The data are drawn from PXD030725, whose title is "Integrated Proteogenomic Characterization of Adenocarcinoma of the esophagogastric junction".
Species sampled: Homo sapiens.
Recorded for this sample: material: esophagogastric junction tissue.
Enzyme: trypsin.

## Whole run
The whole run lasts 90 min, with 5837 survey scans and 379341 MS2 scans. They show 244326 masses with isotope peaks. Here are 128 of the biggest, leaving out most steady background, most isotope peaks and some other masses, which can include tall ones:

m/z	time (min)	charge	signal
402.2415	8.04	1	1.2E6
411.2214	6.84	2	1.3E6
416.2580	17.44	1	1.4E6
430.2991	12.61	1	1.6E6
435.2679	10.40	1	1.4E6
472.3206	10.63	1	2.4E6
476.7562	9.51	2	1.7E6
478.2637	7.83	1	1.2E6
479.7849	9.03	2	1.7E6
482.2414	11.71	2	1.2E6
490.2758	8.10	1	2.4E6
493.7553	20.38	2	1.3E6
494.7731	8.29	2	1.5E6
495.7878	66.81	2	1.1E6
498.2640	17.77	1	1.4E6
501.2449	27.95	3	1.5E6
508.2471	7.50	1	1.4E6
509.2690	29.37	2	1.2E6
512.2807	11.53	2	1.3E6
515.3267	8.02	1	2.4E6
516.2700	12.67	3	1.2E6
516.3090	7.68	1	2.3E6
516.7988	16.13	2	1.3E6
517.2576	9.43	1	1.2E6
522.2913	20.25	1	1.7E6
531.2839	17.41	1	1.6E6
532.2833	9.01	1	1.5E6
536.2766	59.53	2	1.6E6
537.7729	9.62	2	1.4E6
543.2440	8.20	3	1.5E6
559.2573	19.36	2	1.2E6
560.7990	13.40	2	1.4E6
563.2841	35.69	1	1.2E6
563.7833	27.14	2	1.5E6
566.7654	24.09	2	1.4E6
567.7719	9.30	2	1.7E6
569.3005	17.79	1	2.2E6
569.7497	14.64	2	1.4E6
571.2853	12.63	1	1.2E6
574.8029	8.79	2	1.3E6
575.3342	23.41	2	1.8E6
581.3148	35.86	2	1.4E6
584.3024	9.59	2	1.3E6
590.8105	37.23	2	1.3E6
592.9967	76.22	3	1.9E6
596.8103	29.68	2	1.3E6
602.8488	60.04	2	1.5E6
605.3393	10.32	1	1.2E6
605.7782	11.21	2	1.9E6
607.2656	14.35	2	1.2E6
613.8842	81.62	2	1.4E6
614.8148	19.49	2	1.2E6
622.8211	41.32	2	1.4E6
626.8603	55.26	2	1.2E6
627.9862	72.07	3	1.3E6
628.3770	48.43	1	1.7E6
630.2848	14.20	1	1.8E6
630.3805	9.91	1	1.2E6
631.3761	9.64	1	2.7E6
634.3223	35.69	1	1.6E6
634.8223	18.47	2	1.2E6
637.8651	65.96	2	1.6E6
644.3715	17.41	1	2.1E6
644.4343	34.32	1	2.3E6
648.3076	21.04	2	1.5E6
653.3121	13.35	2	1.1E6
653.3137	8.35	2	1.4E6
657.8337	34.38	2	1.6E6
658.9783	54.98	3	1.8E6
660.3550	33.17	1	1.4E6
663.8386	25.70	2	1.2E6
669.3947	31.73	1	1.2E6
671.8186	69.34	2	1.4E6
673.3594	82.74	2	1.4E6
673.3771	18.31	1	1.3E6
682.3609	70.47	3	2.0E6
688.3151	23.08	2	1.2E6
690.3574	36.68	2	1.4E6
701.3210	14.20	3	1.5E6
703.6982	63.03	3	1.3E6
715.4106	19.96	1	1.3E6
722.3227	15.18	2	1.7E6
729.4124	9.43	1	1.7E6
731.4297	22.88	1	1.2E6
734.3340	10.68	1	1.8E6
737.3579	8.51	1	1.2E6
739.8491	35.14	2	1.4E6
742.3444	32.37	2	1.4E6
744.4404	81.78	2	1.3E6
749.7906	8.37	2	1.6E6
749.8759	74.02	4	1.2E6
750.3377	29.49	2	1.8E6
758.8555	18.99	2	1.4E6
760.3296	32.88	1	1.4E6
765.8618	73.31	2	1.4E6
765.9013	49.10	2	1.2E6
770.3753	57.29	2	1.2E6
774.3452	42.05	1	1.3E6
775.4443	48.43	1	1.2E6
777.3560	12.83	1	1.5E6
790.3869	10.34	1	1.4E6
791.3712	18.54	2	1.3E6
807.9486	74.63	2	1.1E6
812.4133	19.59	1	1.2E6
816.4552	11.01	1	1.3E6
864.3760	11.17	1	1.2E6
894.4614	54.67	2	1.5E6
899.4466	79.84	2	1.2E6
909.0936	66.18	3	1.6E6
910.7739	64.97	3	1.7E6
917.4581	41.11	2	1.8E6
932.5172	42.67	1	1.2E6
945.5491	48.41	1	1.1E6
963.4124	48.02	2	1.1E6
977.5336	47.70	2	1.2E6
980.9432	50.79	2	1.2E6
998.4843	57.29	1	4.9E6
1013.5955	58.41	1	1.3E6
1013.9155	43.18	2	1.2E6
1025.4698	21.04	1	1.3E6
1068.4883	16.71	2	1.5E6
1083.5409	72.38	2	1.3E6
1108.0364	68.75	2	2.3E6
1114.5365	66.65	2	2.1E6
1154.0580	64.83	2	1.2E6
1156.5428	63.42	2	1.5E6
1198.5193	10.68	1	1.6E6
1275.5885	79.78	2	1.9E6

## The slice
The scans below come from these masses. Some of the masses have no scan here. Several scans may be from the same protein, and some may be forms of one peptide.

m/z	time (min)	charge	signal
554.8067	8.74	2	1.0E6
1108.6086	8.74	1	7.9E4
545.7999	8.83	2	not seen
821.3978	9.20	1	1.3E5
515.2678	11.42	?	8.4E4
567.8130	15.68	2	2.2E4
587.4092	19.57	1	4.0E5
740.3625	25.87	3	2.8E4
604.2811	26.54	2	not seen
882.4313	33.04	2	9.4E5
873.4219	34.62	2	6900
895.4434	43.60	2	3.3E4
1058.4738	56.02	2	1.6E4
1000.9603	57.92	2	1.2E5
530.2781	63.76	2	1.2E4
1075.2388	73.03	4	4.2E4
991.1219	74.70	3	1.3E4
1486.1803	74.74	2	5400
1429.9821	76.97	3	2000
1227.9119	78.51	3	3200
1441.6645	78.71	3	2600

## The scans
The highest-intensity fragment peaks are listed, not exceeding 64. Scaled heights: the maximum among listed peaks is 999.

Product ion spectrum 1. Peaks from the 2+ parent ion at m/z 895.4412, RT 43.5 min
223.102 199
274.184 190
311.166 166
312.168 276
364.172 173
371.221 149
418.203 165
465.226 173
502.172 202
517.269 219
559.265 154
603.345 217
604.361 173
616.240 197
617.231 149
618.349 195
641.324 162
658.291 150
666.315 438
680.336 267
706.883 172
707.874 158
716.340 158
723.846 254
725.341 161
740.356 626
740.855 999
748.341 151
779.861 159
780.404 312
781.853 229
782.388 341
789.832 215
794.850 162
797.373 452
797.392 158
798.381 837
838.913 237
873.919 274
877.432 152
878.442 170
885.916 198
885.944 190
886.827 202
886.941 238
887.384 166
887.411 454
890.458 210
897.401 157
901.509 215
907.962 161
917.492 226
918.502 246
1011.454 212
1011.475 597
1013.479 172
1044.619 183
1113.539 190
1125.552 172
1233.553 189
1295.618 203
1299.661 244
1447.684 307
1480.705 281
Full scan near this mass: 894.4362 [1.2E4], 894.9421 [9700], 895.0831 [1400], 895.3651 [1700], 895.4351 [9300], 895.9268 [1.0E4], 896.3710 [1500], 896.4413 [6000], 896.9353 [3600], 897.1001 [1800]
Possible identities:
#1 (+26)-VANPSGNLTETYVQDR, 90%
Source protein: Filamin-A (FLNA, P21333)
Peak labels: 311.17 b3, 418.20 y3, 517.27 y4, 666.32 b7, 680.34 y5, 740.36 y13^2, 740.86 y13^2 13C, 797.37 y14^2, 1011.48 y8, 1295.62 y11

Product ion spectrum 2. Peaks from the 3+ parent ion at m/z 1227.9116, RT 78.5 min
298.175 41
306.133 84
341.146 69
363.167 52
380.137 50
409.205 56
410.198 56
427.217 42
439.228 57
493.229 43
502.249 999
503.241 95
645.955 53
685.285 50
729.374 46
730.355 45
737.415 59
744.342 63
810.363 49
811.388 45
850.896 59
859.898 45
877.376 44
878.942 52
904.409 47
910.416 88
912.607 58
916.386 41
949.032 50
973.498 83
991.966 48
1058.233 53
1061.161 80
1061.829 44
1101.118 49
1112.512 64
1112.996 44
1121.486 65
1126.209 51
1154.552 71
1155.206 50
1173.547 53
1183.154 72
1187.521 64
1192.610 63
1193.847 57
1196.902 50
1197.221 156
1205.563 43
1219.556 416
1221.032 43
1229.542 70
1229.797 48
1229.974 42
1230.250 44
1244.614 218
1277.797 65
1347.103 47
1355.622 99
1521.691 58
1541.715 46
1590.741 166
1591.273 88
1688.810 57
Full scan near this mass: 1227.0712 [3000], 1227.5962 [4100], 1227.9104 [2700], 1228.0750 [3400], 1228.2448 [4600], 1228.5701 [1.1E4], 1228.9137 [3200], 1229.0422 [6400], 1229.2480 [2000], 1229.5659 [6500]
Possible identities:
#1 VEYTPYEEGLHSVDVTYDGSPVPSSPFQVPVTEG, 90%
Source protein: Filamin-A (FLNA, P21333)
Peak labels: 298.18 int. PVT, 306.13 y3, 427.22 int. PVTE, 493.23 b4, 502.25 y5, 729.37 y7, 810.36 b14^2, 850.90 b15-H2O^2, 859.90 b15^2, 910.42 b16^2, 973.50 y9, 991.97 b17^2, 1121.49 b20^2, 1219.56 b22^2, 1244.61 y12, 1590.74 b29^2, 1688.81 b31^2

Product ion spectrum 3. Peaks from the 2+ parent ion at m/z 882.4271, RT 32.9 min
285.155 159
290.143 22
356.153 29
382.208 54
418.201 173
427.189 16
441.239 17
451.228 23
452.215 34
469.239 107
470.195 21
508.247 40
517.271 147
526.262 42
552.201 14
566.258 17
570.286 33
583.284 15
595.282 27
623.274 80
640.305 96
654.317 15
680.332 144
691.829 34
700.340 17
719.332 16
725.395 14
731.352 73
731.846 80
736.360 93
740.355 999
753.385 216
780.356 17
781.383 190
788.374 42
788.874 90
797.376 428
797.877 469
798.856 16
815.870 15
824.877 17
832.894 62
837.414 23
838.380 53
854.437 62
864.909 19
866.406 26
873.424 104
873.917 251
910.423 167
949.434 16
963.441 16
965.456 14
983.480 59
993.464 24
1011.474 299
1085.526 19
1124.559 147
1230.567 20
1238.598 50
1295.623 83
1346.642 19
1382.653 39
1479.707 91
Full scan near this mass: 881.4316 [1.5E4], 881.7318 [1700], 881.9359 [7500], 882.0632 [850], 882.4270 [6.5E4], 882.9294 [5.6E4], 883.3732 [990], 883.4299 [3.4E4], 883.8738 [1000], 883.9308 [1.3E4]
Compared with scan 1, the neutral mass is about 26.03 Da lighter. Recurring here: scan 1's y3, y4, y5, y8, y11, y13^2 and y14^2.
Possible identities:
#1 VANPSGNLTETYVQDR, 99%
Source protein: Filamin-A (FLNA, P21333)
Peak labels: 285.16 b3, 290.14 y2, 356.15 int. NPSG, 382.21 b4, 418.20 y3, 451.23 b5-H2O, 452.22 b5-NH3, 469.24 b5, 508.25 b6-H2O, 517.27 y4, 526.26 b6, 570.29 int. PSGNLT, 623.27 b7-NH3, 640.31 b7, 680.33 y5, 691.83 y12^2, 725.40 a8, 731.35 y13-H2O^2, 731.85 y13-NH3^2, 736.36 b8-NH3, 740.36 y13^2, 753.39 b8, 781.38 y6, 788.37 y14-H2O^2, 788.87 y14-NH3^2, 797.38 y14^2, 797.88 y14^2 13C, 832.89 y15^2, 837.41 b9-NH3, 854.44 b9, 873.42 precursor-H2O^2, 873.92 precursor-NH3^2, 910.42 y7, 965.46 b10-H2O, 983.48 b10, 993.46 y8-H2O, 1011.47 y8, 1124.56 y9, 1230.57 b12-NH3, 1238.60 y10, 1295.62 y11, 1346.64 b13, 1382.65 y12, 1479.71 y13

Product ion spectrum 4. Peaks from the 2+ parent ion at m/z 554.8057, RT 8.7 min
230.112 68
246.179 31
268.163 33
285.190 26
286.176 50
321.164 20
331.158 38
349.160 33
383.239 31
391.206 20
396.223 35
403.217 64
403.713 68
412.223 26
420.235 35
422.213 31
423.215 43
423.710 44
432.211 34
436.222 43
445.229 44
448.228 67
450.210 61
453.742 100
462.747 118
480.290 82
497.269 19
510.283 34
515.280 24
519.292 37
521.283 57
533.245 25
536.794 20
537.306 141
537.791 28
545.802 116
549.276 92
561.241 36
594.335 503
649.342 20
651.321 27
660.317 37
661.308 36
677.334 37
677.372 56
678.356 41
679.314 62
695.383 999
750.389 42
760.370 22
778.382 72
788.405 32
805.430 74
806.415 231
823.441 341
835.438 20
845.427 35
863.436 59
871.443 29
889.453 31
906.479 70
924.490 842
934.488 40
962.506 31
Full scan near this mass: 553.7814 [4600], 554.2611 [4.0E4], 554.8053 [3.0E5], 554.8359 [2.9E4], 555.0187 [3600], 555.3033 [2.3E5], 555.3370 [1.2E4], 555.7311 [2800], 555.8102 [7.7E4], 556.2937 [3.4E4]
Possible identities:
#1 ALTQTGGPHVK, 99%
Source protein: Filamin-A (FLNA, P21333)
Peak labels: 230.11 int. TQ, 246.18 y2, 268.16 b3-H2O, 286.18 b3, 331.16 int. TQT, 349.16 int. GGPH, 383.24 y3, 391.21 int. GPHV, 396.22 b4-H2O, 403.22 y8-H2O^2, 403.71 y8-NH3^2, 412.22 y8^2, 423.22 b9-H2O^2, 423.71 b9-NH3^2, 453.74 y9-H2O^2, 462.75 y9^2, 480.29 y4, 497.27 b5-H2O, 510.28 y10-H2O^2, 515.28 b5, 519.29 y10^2, 537.31 y5, 545.80 precursor-H2O^2, 594.34 y6, 677.37 y7-H2O, 678.36 y7-NH3, 695.38 y7, 805.43 y8-H2O, 806.42 y8-NH3, 823.44 y8, 835.44 a9, 845.43 b9-H2O, 863.44 b9, 906.48 y9-H2O, 924.49 y9, 962.51 b10

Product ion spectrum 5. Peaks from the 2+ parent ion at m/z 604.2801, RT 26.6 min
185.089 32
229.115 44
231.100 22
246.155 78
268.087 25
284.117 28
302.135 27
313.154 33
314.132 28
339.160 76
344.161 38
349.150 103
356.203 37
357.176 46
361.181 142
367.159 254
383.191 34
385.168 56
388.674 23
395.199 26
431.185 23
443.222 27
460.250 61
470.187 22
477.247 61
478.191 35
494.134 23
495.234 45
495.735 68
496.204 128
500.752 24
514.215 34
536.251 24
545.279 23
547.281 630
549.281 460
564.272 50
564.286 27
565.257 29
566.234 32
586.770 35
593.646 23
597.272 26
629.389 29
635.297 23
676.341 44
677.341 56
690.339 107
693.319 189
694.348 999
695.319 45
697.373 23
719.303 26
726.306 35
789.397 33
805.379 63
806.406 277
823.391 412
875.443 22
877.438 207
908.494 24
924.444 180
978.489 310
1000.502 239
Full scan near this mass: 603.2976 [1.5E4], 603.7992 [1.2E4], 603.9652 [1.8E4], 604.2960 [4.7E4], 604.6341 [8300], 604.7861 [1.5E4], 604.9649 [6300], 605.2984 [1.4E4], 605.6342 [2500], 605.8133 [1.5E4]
Possible identities:
#1 EAT(-h2o)TEFSVDAR, 60%
#2 E(-h2o)ATTEFSVDAR, 25%
#3 EATT(-h2o)EFSVDAR, 5%
Source protein: Filamin-A (FLNA, P21333)
Peak labels for the leading candidate: 246.16 y2, 302.14 int. SVD, 314.13 int. T(-h2o)TE, 357.18 a4, 361.18 y3, 367.16 b4-H2O, 385.17 b4, 443.22 y4-NH3, 460.25 y4, 495.23 y9-H2O^2, 496.20 b5-H2O, 514.22 b5, 547.28 y5, 676.34 y6-H2O, 694.35 y6, 805.38 y7-H2O, 823.39 y7, 924.44 y8

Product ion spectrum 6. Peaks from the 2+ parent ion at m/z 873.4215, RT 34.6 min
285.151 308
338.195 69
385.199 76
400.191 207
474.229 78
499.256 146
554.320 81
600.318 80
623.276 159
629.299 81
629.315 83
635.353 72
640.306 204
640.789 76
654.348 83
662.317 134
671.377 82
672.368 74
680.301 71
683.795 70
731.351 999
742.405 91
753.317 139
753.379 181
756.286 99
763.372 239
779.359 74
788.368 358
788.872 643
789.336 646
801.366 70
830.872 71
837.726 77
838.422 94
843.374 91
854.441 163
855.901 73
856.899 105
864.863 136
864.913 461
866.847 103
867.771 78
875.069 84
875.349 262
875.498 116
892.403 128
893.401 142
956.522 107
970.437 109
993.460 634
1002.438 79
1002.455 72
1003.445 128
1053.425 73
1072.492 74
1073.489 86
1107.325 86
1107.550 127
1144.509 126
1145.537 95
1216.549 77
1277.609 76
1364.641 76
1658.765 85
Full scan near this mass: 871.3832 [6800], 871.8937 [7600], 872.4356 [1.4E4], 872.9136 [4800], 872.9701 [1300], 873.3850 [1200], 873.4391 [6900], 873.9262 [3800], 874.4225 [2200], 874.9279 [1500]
Against scan 3, the neutral mass is about 18.01 Da lighter. Shared peaks include that scan's b3, b7, b8 and b9. Shifted by that mass: that scan's y3 to 400.19, y4 to 499.26, y5 to 662.32, y6 to 763.37, y7 to 892.40.
Possible identities:
#1 VANPSGNLTETYVQD(-h2o)R, 85%
Source protein: Filamin-A (FLNA, P21333)
Peak labels: 285.15 b3, 400.19 y3, 499.26 y4, 623.28 b7-NH3, 640.31 b7, 662.32 y5, 731.35 y13^2, 753.38 b8, 763.37 y6, 779.36 y14-H2O^2, 788.37 y14^2, 788.87 y14^2 13C, 854.44 b9, 864.91 precursor-NH3^2, 892.40 y7, 893.40 y7 13C, 993.46 y8, 1277.61 y11, 1364.64 y12

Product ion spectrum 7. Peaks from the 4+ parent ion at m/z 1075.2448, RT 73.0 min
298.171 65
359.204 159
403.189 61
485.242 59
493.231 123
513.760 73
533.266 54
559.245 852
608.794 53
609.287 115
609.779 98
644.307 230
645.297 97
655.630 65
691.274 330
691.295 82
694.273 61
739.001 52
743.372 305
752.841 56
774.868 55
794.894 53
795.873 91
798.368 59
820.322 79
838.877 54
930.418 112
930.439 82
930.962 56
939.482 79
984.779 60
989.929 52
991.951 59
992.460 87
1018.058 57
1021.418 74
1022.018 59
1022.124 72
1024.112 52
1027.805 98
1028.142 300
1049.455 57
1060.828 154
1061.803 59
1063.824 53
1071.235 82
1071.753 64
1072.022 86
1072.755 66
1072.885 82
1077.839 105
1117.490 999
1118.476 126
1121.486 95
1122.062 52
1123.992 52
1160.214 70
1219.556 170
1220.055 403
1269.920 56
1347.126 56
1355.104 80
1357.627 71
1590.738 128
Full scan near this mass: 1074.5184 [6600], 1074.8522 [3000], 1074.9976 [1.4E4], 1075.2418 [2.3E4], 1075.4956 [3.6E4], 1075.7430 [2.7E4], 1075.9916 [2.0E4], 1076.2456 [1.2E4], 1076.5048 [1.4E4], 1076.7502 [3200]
Possible identities:
#1 VEYTPYEEGLHSVDVTYDGSPVPSSPFQVPVTEGC(cam)DPSR isolated at M+1, 90%
Source protein: Filamin-A (FLNA, P21333)
Peak labels: 359.20 y3, 493.23 b4, 559.25 y10^2, 608.79 y11^2, 691.27 y6, 752.84 b13^2, 820.32 y7, 930.44 y17^2, 991.95 b17^2, 992.46 b17^2 13C, 1049.46 b18^2, 1072.02 y20^2, 1117.49 y10, 1121.49 b20^2, 1219.56 b22^2, 1220.06 b22^2 13C, 1355.10 b25^2, 1590.74 b29^2

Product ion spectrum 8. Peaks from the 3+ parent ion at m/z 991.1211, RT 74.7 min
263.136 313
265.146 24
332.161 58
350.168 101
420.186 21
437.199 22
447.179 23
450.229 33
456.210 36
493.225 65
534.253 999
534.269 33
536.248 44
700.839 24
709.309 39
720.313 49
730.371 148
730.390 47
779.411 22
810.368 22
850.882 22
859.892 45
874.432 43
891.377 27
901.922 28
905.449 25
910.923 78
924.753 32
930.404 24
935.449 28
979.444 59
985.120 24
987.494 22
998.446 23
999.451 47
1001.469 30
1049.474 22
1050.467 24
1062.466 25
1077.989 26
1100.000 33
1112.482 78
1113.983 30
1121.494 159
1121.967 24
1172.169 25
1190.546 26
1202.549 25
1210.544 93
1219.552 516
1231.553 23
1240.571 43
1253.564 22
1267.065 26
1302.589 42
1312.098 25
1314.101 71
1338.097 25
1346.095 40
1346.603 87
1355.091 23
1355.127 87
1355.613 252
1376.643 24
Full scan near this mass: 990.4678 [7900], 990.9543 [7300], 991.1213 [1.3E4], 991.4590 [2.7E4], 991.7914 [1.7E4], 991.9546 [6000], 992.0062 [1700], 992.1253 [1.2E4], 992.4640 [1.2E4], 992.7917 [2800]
Compared with scan 2, this peptide measures about 710.37 Da lighter. The peaks in common include that scan's b4, b14^2, b15^2, b20^2 and b22^2. Moved by the same mass: that scan's y12 to 534.25 (y5 here).
Possible identities:
#1 VEYTPYEEGLHSVDVTYDGSPVPSSPF, 90%
Source protein: Filamin-A (FLNA, P21333)
Peak labels: 263.14 y2, 332.16 y3-H2O, 350.17 y3, 437.20 y4, 493.23 b4, 534.25 y5, 730.37 y7, 810.37 b14^2, 850.88 b15-H2O^2, 859.89 b15^2, 874.43 y9, 985.12 precursor-H2O^3, 1049.47 b18^2, 1077.99 b19^2, 1112.48 b20-H2O^2, 1121.49 b20^2, 1210.54 b22-H2O^2, 1219.55 b22^2, 1253.56 y12, 1302.59 b24-H2O^2, 1346.10 b25-H2O^2, 1346.60 b25-H2O^2 13C, 1355.13 b25^2

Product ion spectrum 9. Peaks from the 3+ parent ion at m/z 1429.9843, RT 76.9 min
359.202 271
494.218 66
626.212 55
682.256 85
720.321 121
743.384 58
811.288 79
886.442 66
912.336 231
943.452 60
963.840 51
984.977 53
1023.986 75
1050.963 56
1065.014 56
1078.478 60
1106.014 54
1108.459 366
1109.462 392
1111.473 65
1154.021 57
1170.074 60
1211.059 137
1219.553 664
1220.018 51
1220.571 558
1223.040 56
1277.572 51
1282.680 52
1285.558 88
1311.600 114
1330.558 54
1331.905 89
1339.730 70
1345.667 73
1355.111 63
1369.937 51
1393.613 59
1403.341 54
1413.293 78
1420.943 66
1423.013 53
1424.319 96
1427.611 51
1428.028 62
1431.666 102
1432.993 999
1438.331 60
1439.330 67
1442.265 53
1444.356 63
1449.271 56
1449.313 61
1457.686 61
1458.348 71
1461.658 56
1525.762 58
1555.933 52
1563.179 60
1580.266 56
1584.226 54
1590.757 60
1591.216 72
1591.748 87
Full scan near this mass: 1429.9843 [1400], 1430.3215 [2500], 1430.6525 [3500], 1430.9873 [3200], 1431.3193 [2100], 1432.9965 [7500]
Possible identities:
#1 VEYTPYEEGLHSVDVTYDGSPVPSSPFQVPVTEGC(triox)DPSR, 40%
Source protein: Filamin-A (FLNA, P21333), if the peptide is right
Peak labels: 359.20 y3, 682.26 y6, 811.29 y7, 912.34 y8, 1023.99 y19^2, 1108.46 y10, 1109.46 y10 13C, 1219.55 b22^2, 1285.56 y24^2, 1311.60 b24^2, 1355.11 b25^2, 1424.32 precursor-NH3^3, 1590.76 b29^2

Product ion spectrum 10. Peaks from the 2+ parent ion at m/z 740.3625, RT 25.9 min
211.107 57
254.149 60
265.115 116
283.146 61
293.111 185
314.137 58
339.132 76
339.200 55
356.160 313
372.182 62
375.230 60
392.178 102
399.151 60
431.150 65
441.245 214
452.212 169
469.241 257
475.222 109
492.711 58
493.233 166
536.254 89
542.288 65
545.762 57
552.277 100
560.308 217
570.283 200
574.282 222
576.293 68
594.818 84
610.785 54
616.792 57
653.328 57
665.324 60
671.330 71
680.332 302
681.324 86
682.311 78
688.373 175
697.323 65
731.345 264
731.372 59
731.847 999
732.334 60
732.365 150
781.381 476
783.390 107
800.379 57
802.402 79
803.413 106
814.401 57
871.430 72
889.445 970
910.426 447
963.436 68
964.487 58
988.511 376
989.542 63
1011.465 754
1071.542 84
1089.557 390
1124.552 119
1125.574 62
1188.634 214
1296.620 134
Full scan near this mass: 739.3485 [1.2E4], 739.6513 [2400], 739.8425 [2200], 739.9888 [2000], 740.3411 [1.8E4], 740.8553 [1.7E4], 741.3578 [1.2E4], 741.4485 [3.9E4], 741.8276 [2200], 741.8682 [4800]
Compared with scan 3, this peptide measures about 284.13 Da lighter. Shared peaks include that scan's y5, y6, y7, y8 and y9.
Possible identities:
#1 PSGNLTETYVQDR, 99%
Source protein: Filamin-A (FLNA, P21333)
Peak labels: 265.12 int. TY, 339.13 b4-NH3, 356.16 b4, 441.25 a5, 452.21 b5-NH3, 469.24 b5, 542.29 a6, 552.28 b6-H2O, 570.28 b6, 680.33 y5, 681.32 b7-H2O, 682.31 b7-NH3, 731.35 precursor-H2O^2, 731.85 precursor-NH3^2, 781.38 y6, 800.38 b8, 910.43 y7, 963.44 b9, 1011.47 y8, 1124.55 y9

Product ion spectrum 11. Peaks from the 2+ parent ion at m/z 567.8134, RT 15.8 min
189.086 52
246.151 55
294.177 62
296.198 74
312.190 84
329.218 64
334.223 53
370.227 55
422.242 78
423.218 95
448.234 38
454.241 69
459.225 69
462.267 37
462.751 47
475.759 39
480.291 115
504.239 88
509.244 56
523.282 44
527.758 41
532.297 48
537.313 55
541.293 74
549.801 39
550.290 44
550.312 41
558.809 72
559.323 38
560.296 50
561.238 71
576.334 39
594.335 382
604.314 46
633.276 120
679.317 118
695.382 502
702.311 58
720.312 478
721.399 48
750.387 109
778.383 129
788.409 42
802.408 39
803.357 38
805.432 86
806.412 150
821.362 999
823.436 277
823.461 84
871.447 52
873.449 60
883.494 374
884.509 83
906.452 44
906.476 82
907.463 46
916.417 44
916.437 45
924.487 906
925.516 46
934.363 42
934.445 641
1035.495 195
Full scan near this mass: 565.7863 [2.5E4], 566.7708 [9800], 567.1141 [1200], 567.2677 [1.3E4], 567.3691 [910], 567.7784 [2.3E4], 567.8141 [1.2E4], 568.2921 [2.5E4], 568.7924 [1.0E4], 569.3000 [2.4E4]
Possible identities:
#1 (+26)-ALTQTGGPHVK, 30%
Source protein: Filamin-A (FLNA, P21333), if the peptide is right
Peak labels: 294.18 b3-H2O, 312.19 b3, 422.24 b4-H2O, 423.22 b4-NH3, 454.24 y9-NH3^2, 462.75 y9^2, 480.29 y4, 523.28 b5-H2O, 537.31 y5, 541.29 b5, 558.81 precursor-H2O^2, 594.34 y6, 695.38 y7, 805.43 y8-H2O, 806.41 y8-NH3, 823.44 y8, 871.45 b9-H2O, 906.48 y9-H2O, 907.46 y9-NH3, 924.49 y9

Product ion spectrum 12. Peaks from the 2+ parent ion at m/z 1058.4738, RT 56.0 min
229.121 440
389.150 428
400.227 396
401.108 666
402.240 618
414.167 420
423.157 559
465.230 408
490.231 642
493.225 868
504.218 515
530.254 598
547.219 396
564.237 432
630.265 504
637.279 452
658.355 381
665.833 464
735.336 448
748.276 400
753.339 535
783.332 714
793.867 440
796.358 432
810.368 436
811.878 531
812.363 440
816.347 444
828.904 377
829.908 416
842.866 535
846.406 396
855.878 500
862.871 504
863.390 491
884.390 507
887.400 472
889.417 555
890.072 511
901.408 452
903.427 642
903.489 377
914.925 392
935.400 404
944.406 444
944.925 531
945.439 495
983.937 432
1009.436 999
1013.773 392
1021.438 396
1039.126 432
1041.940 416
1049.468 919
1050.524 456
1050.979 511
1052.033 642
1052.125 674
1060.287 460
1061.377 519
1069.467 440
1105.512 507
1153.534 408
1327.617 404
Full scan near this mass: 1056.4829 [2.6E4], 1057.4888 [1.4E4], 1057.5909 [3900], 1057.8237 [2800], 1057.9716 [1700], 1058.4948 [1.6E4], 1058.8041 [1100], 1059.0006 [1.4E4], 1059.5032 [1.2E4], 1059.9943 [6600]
Possible identities:
#1 VEYTPYEEGLHSVDVTYD, 55%
Source protein: Filamin-A (FLNA, P21333), if the peptide is right
Peak labels: 229.12 b2, 465.23 a4, 493.23 b4, 735.34 b6-H2O, 753.34 b6, 810.37 b14^2, 812.36 y14^2, 862.87 y15^2, 901.41 b16-H2O^2, 935.40 y8, 944.41 y16^2, 1049.47 precursor-H2O^2, 1105.51 y10

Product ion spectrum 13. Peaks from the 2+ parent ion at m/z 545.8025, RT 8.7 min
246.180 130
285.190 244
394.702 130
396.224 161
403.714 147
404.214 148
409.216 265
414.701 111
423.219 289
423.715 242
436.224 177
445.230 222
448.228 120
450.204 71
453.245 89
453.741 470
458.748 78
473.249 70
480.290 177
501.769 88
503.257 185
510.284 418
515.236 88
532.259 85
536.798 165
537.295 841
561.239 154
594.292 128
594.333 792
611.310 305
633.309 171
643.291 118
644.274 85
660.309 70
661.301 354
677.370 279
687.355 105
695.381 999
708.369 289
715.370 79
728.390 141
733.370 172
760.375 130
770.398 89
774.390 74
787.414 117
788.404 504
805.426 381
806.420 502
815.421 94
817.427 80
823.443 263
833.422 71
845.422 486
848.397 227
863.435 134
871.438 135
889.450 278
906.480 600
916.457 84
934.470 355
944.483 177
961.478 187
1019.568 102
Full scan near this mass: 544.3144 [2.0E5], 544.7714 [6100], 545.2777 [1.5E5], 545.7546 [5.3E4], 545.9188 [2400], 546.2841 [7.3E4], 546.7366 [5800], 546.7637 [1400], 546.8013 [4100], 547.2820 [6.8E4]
Compared with scan 4, this peptide measures about 18.01 Da lighter. The peaks in common include that scan's y2, y4, y6, y7 and y8. Moved by the same mass, divided by the ion's charge: that scan's b9 to 845.42, b10 to 944.48, y9 to 906.48, y9^2 to 453.74, y10^2 to 510.28.
Possible identities:
#1 ALT(-h2o)QTGGPHVK, 55%
#2 ALTQT(-h2o)GGPHVK, 20%
Source protein: Filamin-A (FLNA, P21333), if the peptide is right
Peak labels for the leading candidate: 246.18 y2, 396.22 b4, 403.71 y8-NH3^2, 404.21 y8-NH3^2 13C, 414.70 b9-NH3^2, 423.22 b9^2, 445.23 y9-NH3^2, 453.74 y9^2, 480.29 y4, 501.77 y10-NH3^2, 510.28 y10^2, 536.80 precursor-H2O^2, 537.30 precursor-NH3^2, 594.29 b7-NH3, 594.33 y6, 611.31 b7, 677.37 y7-H2O, 695.38 y7, 708.37 b8, 805.43 y8-H2O, 806.42 y8-NH3, 817.43 a9, 823.44 y8, 845.42 b9, 889.45 y9-NH3, 906.48 y9, 944.48 b10, 1019.57 y10

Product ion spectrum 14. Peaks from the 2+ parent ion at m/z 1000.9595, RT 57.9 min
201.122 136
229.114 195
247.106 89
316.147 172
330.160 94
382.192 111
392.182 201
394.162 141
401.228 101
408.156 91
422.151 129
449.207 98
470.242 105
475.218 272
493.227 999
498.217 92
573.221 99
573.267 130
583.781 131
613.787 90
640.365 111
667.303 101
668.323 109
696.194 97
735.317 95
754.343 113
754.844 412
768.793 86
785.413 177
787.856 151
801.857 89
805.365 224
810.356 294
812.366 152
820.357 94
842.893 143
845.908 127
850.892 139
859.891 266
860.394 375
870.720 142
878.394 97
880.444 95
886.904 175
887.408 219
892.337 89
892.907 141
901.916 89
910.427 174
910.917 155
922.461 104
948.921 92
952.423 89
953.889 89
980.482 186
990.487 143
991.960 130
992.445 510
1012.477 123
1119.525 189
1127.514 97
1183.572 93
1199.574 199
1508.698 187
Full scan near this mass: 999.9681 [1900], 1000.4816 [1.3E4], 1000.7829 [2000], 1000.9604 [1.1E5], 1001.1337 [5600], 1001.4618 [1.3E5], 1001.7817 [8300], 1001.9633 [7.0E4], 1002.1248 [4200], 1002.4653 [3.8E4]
Against scan 8, the neutral mass is about 970.44 Da lighter. Shared peaks include that scan's b4, b14^2 and b15^2.
Possible identities:
#1 VEYTPYEEGLHSVDVTY, 99%
Source protein: Filamin-A (FLNA, P21333)
Peak labels: 201.12 a2, 229.11 b2, 316.15 int. DVT, 382.19 y3, 392.18 b3, 394.16 int. EYT, 422.15 int. YEE, 475.22 b4-H2O, 493.23 b4, 735.32 b6-H2O, 754.84 y13^2, 805.37 y14^2, 810.36 b14^2, 850.89 b15-H2O^2, 859.89 b15^2, 860.39 b15^2 13C, 886.90 y15^2, 887.41 y15^2 13C, 910.43 b16^2, 990.49 y9, 991.96 precursor-H2O^2, 992.45 precursor-NH3^2, 1119.53 y10, 1508.70 y13

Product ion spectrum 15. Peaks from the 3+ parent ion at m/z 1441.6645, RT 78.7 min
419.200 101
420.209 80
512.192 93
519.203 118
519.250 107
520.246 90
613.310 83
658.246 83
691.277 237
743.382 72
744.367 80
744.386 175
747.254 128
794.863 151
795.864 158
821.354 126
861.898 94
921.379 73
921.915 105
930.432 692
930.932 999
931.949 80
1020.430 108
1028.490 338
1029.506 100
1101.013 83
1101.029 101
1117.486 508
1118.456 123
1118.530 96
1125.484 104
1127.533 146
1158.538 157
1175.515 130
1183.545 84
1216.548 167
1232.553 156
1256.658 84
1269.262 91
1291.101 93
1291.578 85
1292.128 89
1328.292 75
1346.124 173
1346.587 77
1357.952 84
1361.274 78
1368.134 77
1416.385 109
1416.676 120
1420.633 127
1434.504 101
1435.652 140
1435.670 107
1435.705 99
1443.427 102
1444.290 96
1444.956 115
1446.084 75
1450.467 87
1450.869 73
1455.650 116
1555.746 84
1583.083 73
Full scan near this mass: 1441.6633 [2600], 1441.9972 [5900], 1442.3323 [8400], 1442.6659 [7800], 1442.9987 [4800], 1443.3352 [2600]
Possible identities:
#1 (+26)-VEYTPYEEGLHSVDVTYDGSPVPSSPFQVPVTEGC(cam)DPSR, 35%
Source protein: Filamin-A (FLNA, P21333), if the peptide is right
Peak labels: 519.20 int. PYEE, 519.25 b4, 691.28 y6, 794.86 y14^2, 921.38 y8, 921.92 y17-NH3^2, 930.43 y17^2, 930.93 y17^2 13C, 1020.43 y9, 1028.49 y19^2, 1117.49 y10, 1125.48 b20-H2O^2, 1216.55 y11, 1232.55 b22^2, 1368.13 b25^2, 1416.68 b26^2, 1435.65 precursor-H2O^3

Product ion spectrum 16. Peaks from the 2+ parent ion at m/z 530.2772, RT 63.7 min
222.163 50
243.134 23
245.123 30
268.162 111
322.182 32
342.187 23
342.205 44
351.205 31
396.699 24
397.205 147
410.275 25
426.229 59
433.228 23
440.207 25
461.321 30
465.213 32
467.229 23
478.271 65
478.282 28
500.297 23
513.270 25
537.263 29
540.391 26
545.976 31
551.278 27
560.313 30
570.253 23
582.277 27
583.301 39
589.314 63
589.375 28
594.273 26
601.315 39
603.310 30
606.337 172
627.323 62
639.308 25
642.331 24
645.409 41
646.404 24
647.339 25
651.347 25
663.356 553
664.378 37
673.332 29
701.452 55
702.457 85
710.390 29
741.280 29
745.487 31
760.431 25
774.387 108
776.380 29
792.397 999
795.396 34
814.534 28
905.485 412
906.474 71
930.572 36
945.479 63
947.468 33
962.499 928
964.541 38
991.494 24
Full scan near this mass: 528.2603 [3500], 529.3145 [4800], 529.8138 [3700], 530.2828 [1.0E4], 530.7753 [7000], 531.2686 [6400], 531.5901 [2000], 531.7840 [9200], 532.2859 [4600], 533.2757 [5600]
Possible identities:
#1 PGIEGQGVFR, 99%
Source protein: Filamin-A (FLNA, P21333)
Peak labels: 243.13 int. IE, 268.16 b3, 322.18 y2, 396.70 y7^2, 397.21 b4, 478.28 y4, 582.28 b6, 589.31 y5-NH3, 606.34 y5, 639.31 b7, 663.36 y6, 774.39 y7-H2O, 792.40 y7, 905.49 y8, 945.48 y9-NH3, 962.50 y9

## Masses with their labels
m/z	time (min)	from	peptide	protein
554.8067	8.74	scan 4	ALTQTGGPHVK	FLNA
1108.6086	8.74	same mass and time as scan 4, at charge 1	ALTQTGGPHVK	FLNA
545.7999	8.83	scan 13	ALT(-h2o)QTGGPHVK (uncertain)	FLNA, if the peptide is right
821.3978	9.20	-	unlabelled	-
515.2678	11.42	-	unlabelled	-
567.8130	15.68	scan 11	(+26)-ALTQTGGPHVK (only a guess)	FLNA, if the peptide is right
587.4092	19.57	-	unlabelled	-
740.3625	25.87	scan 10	PSGNLTETYVQDR	FLNA
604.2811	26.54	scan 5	EAT(-h2o)TEFSVDAR (site uncertain)	FLNA
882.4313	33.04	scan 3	VANPSGNLTETYVQDR	FLNA
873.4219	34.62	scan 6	VANPSGNLTETYVQD(-h2o)R	FLNA
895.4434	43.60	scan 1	(+26)-VANPSGNLTETYVQDR	FLNA
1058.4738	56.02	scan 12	VEYTPYEEGLHSVDVTYD (uncertain)	FLNA, if the peptide is right
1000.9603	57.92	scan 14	VEYTPYEEGLHSVDVTY	FLNA
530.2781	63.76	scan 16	PGIEGQGVFR	FLNA
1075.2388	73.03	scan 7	VEYTPYEEGLHSVDVTYDGSPVPSSPFQVPVTEGC(cam)DPSR isolated at M+1	FLNA
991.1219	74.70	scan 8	VEYTPYEEGLHSVDVTYDGSPVPSSPF	FLNA
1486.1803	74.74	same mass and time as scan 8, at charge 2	VEYTPYEEGLHSVDVTYDGSPVPSSPF	FLNA
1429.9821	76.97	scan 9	VEYTPYEEGLHSVDVTYDGSPVPSSPFQVPVTEGC(triox)DPSR (only a guess)	FLNA, if the peptide is right
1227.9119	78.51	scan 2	VEYTPYEEGLHSVDVTYDGSPVPSSPFQVPVTEG	FLNA
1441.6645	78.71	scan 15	(+26)-VEYTPYEEGLHSVDVTYDGSPVPSSPFQVPVTEGC(cam)DPSR (only a guess)	FLNA, if the peptide is right

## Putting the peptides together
- Scans 1, 2, 3, 4, 5, 6, 7, 8, 10, 14 and 16: 9 peptides of Filamin-A (FLNA, P21333). These scans cover residues 1263-1294, 1297-1312 and 1319-1357 of its 2647 residues. Scans 9, 11, 12, 13 and 15 may belong here too.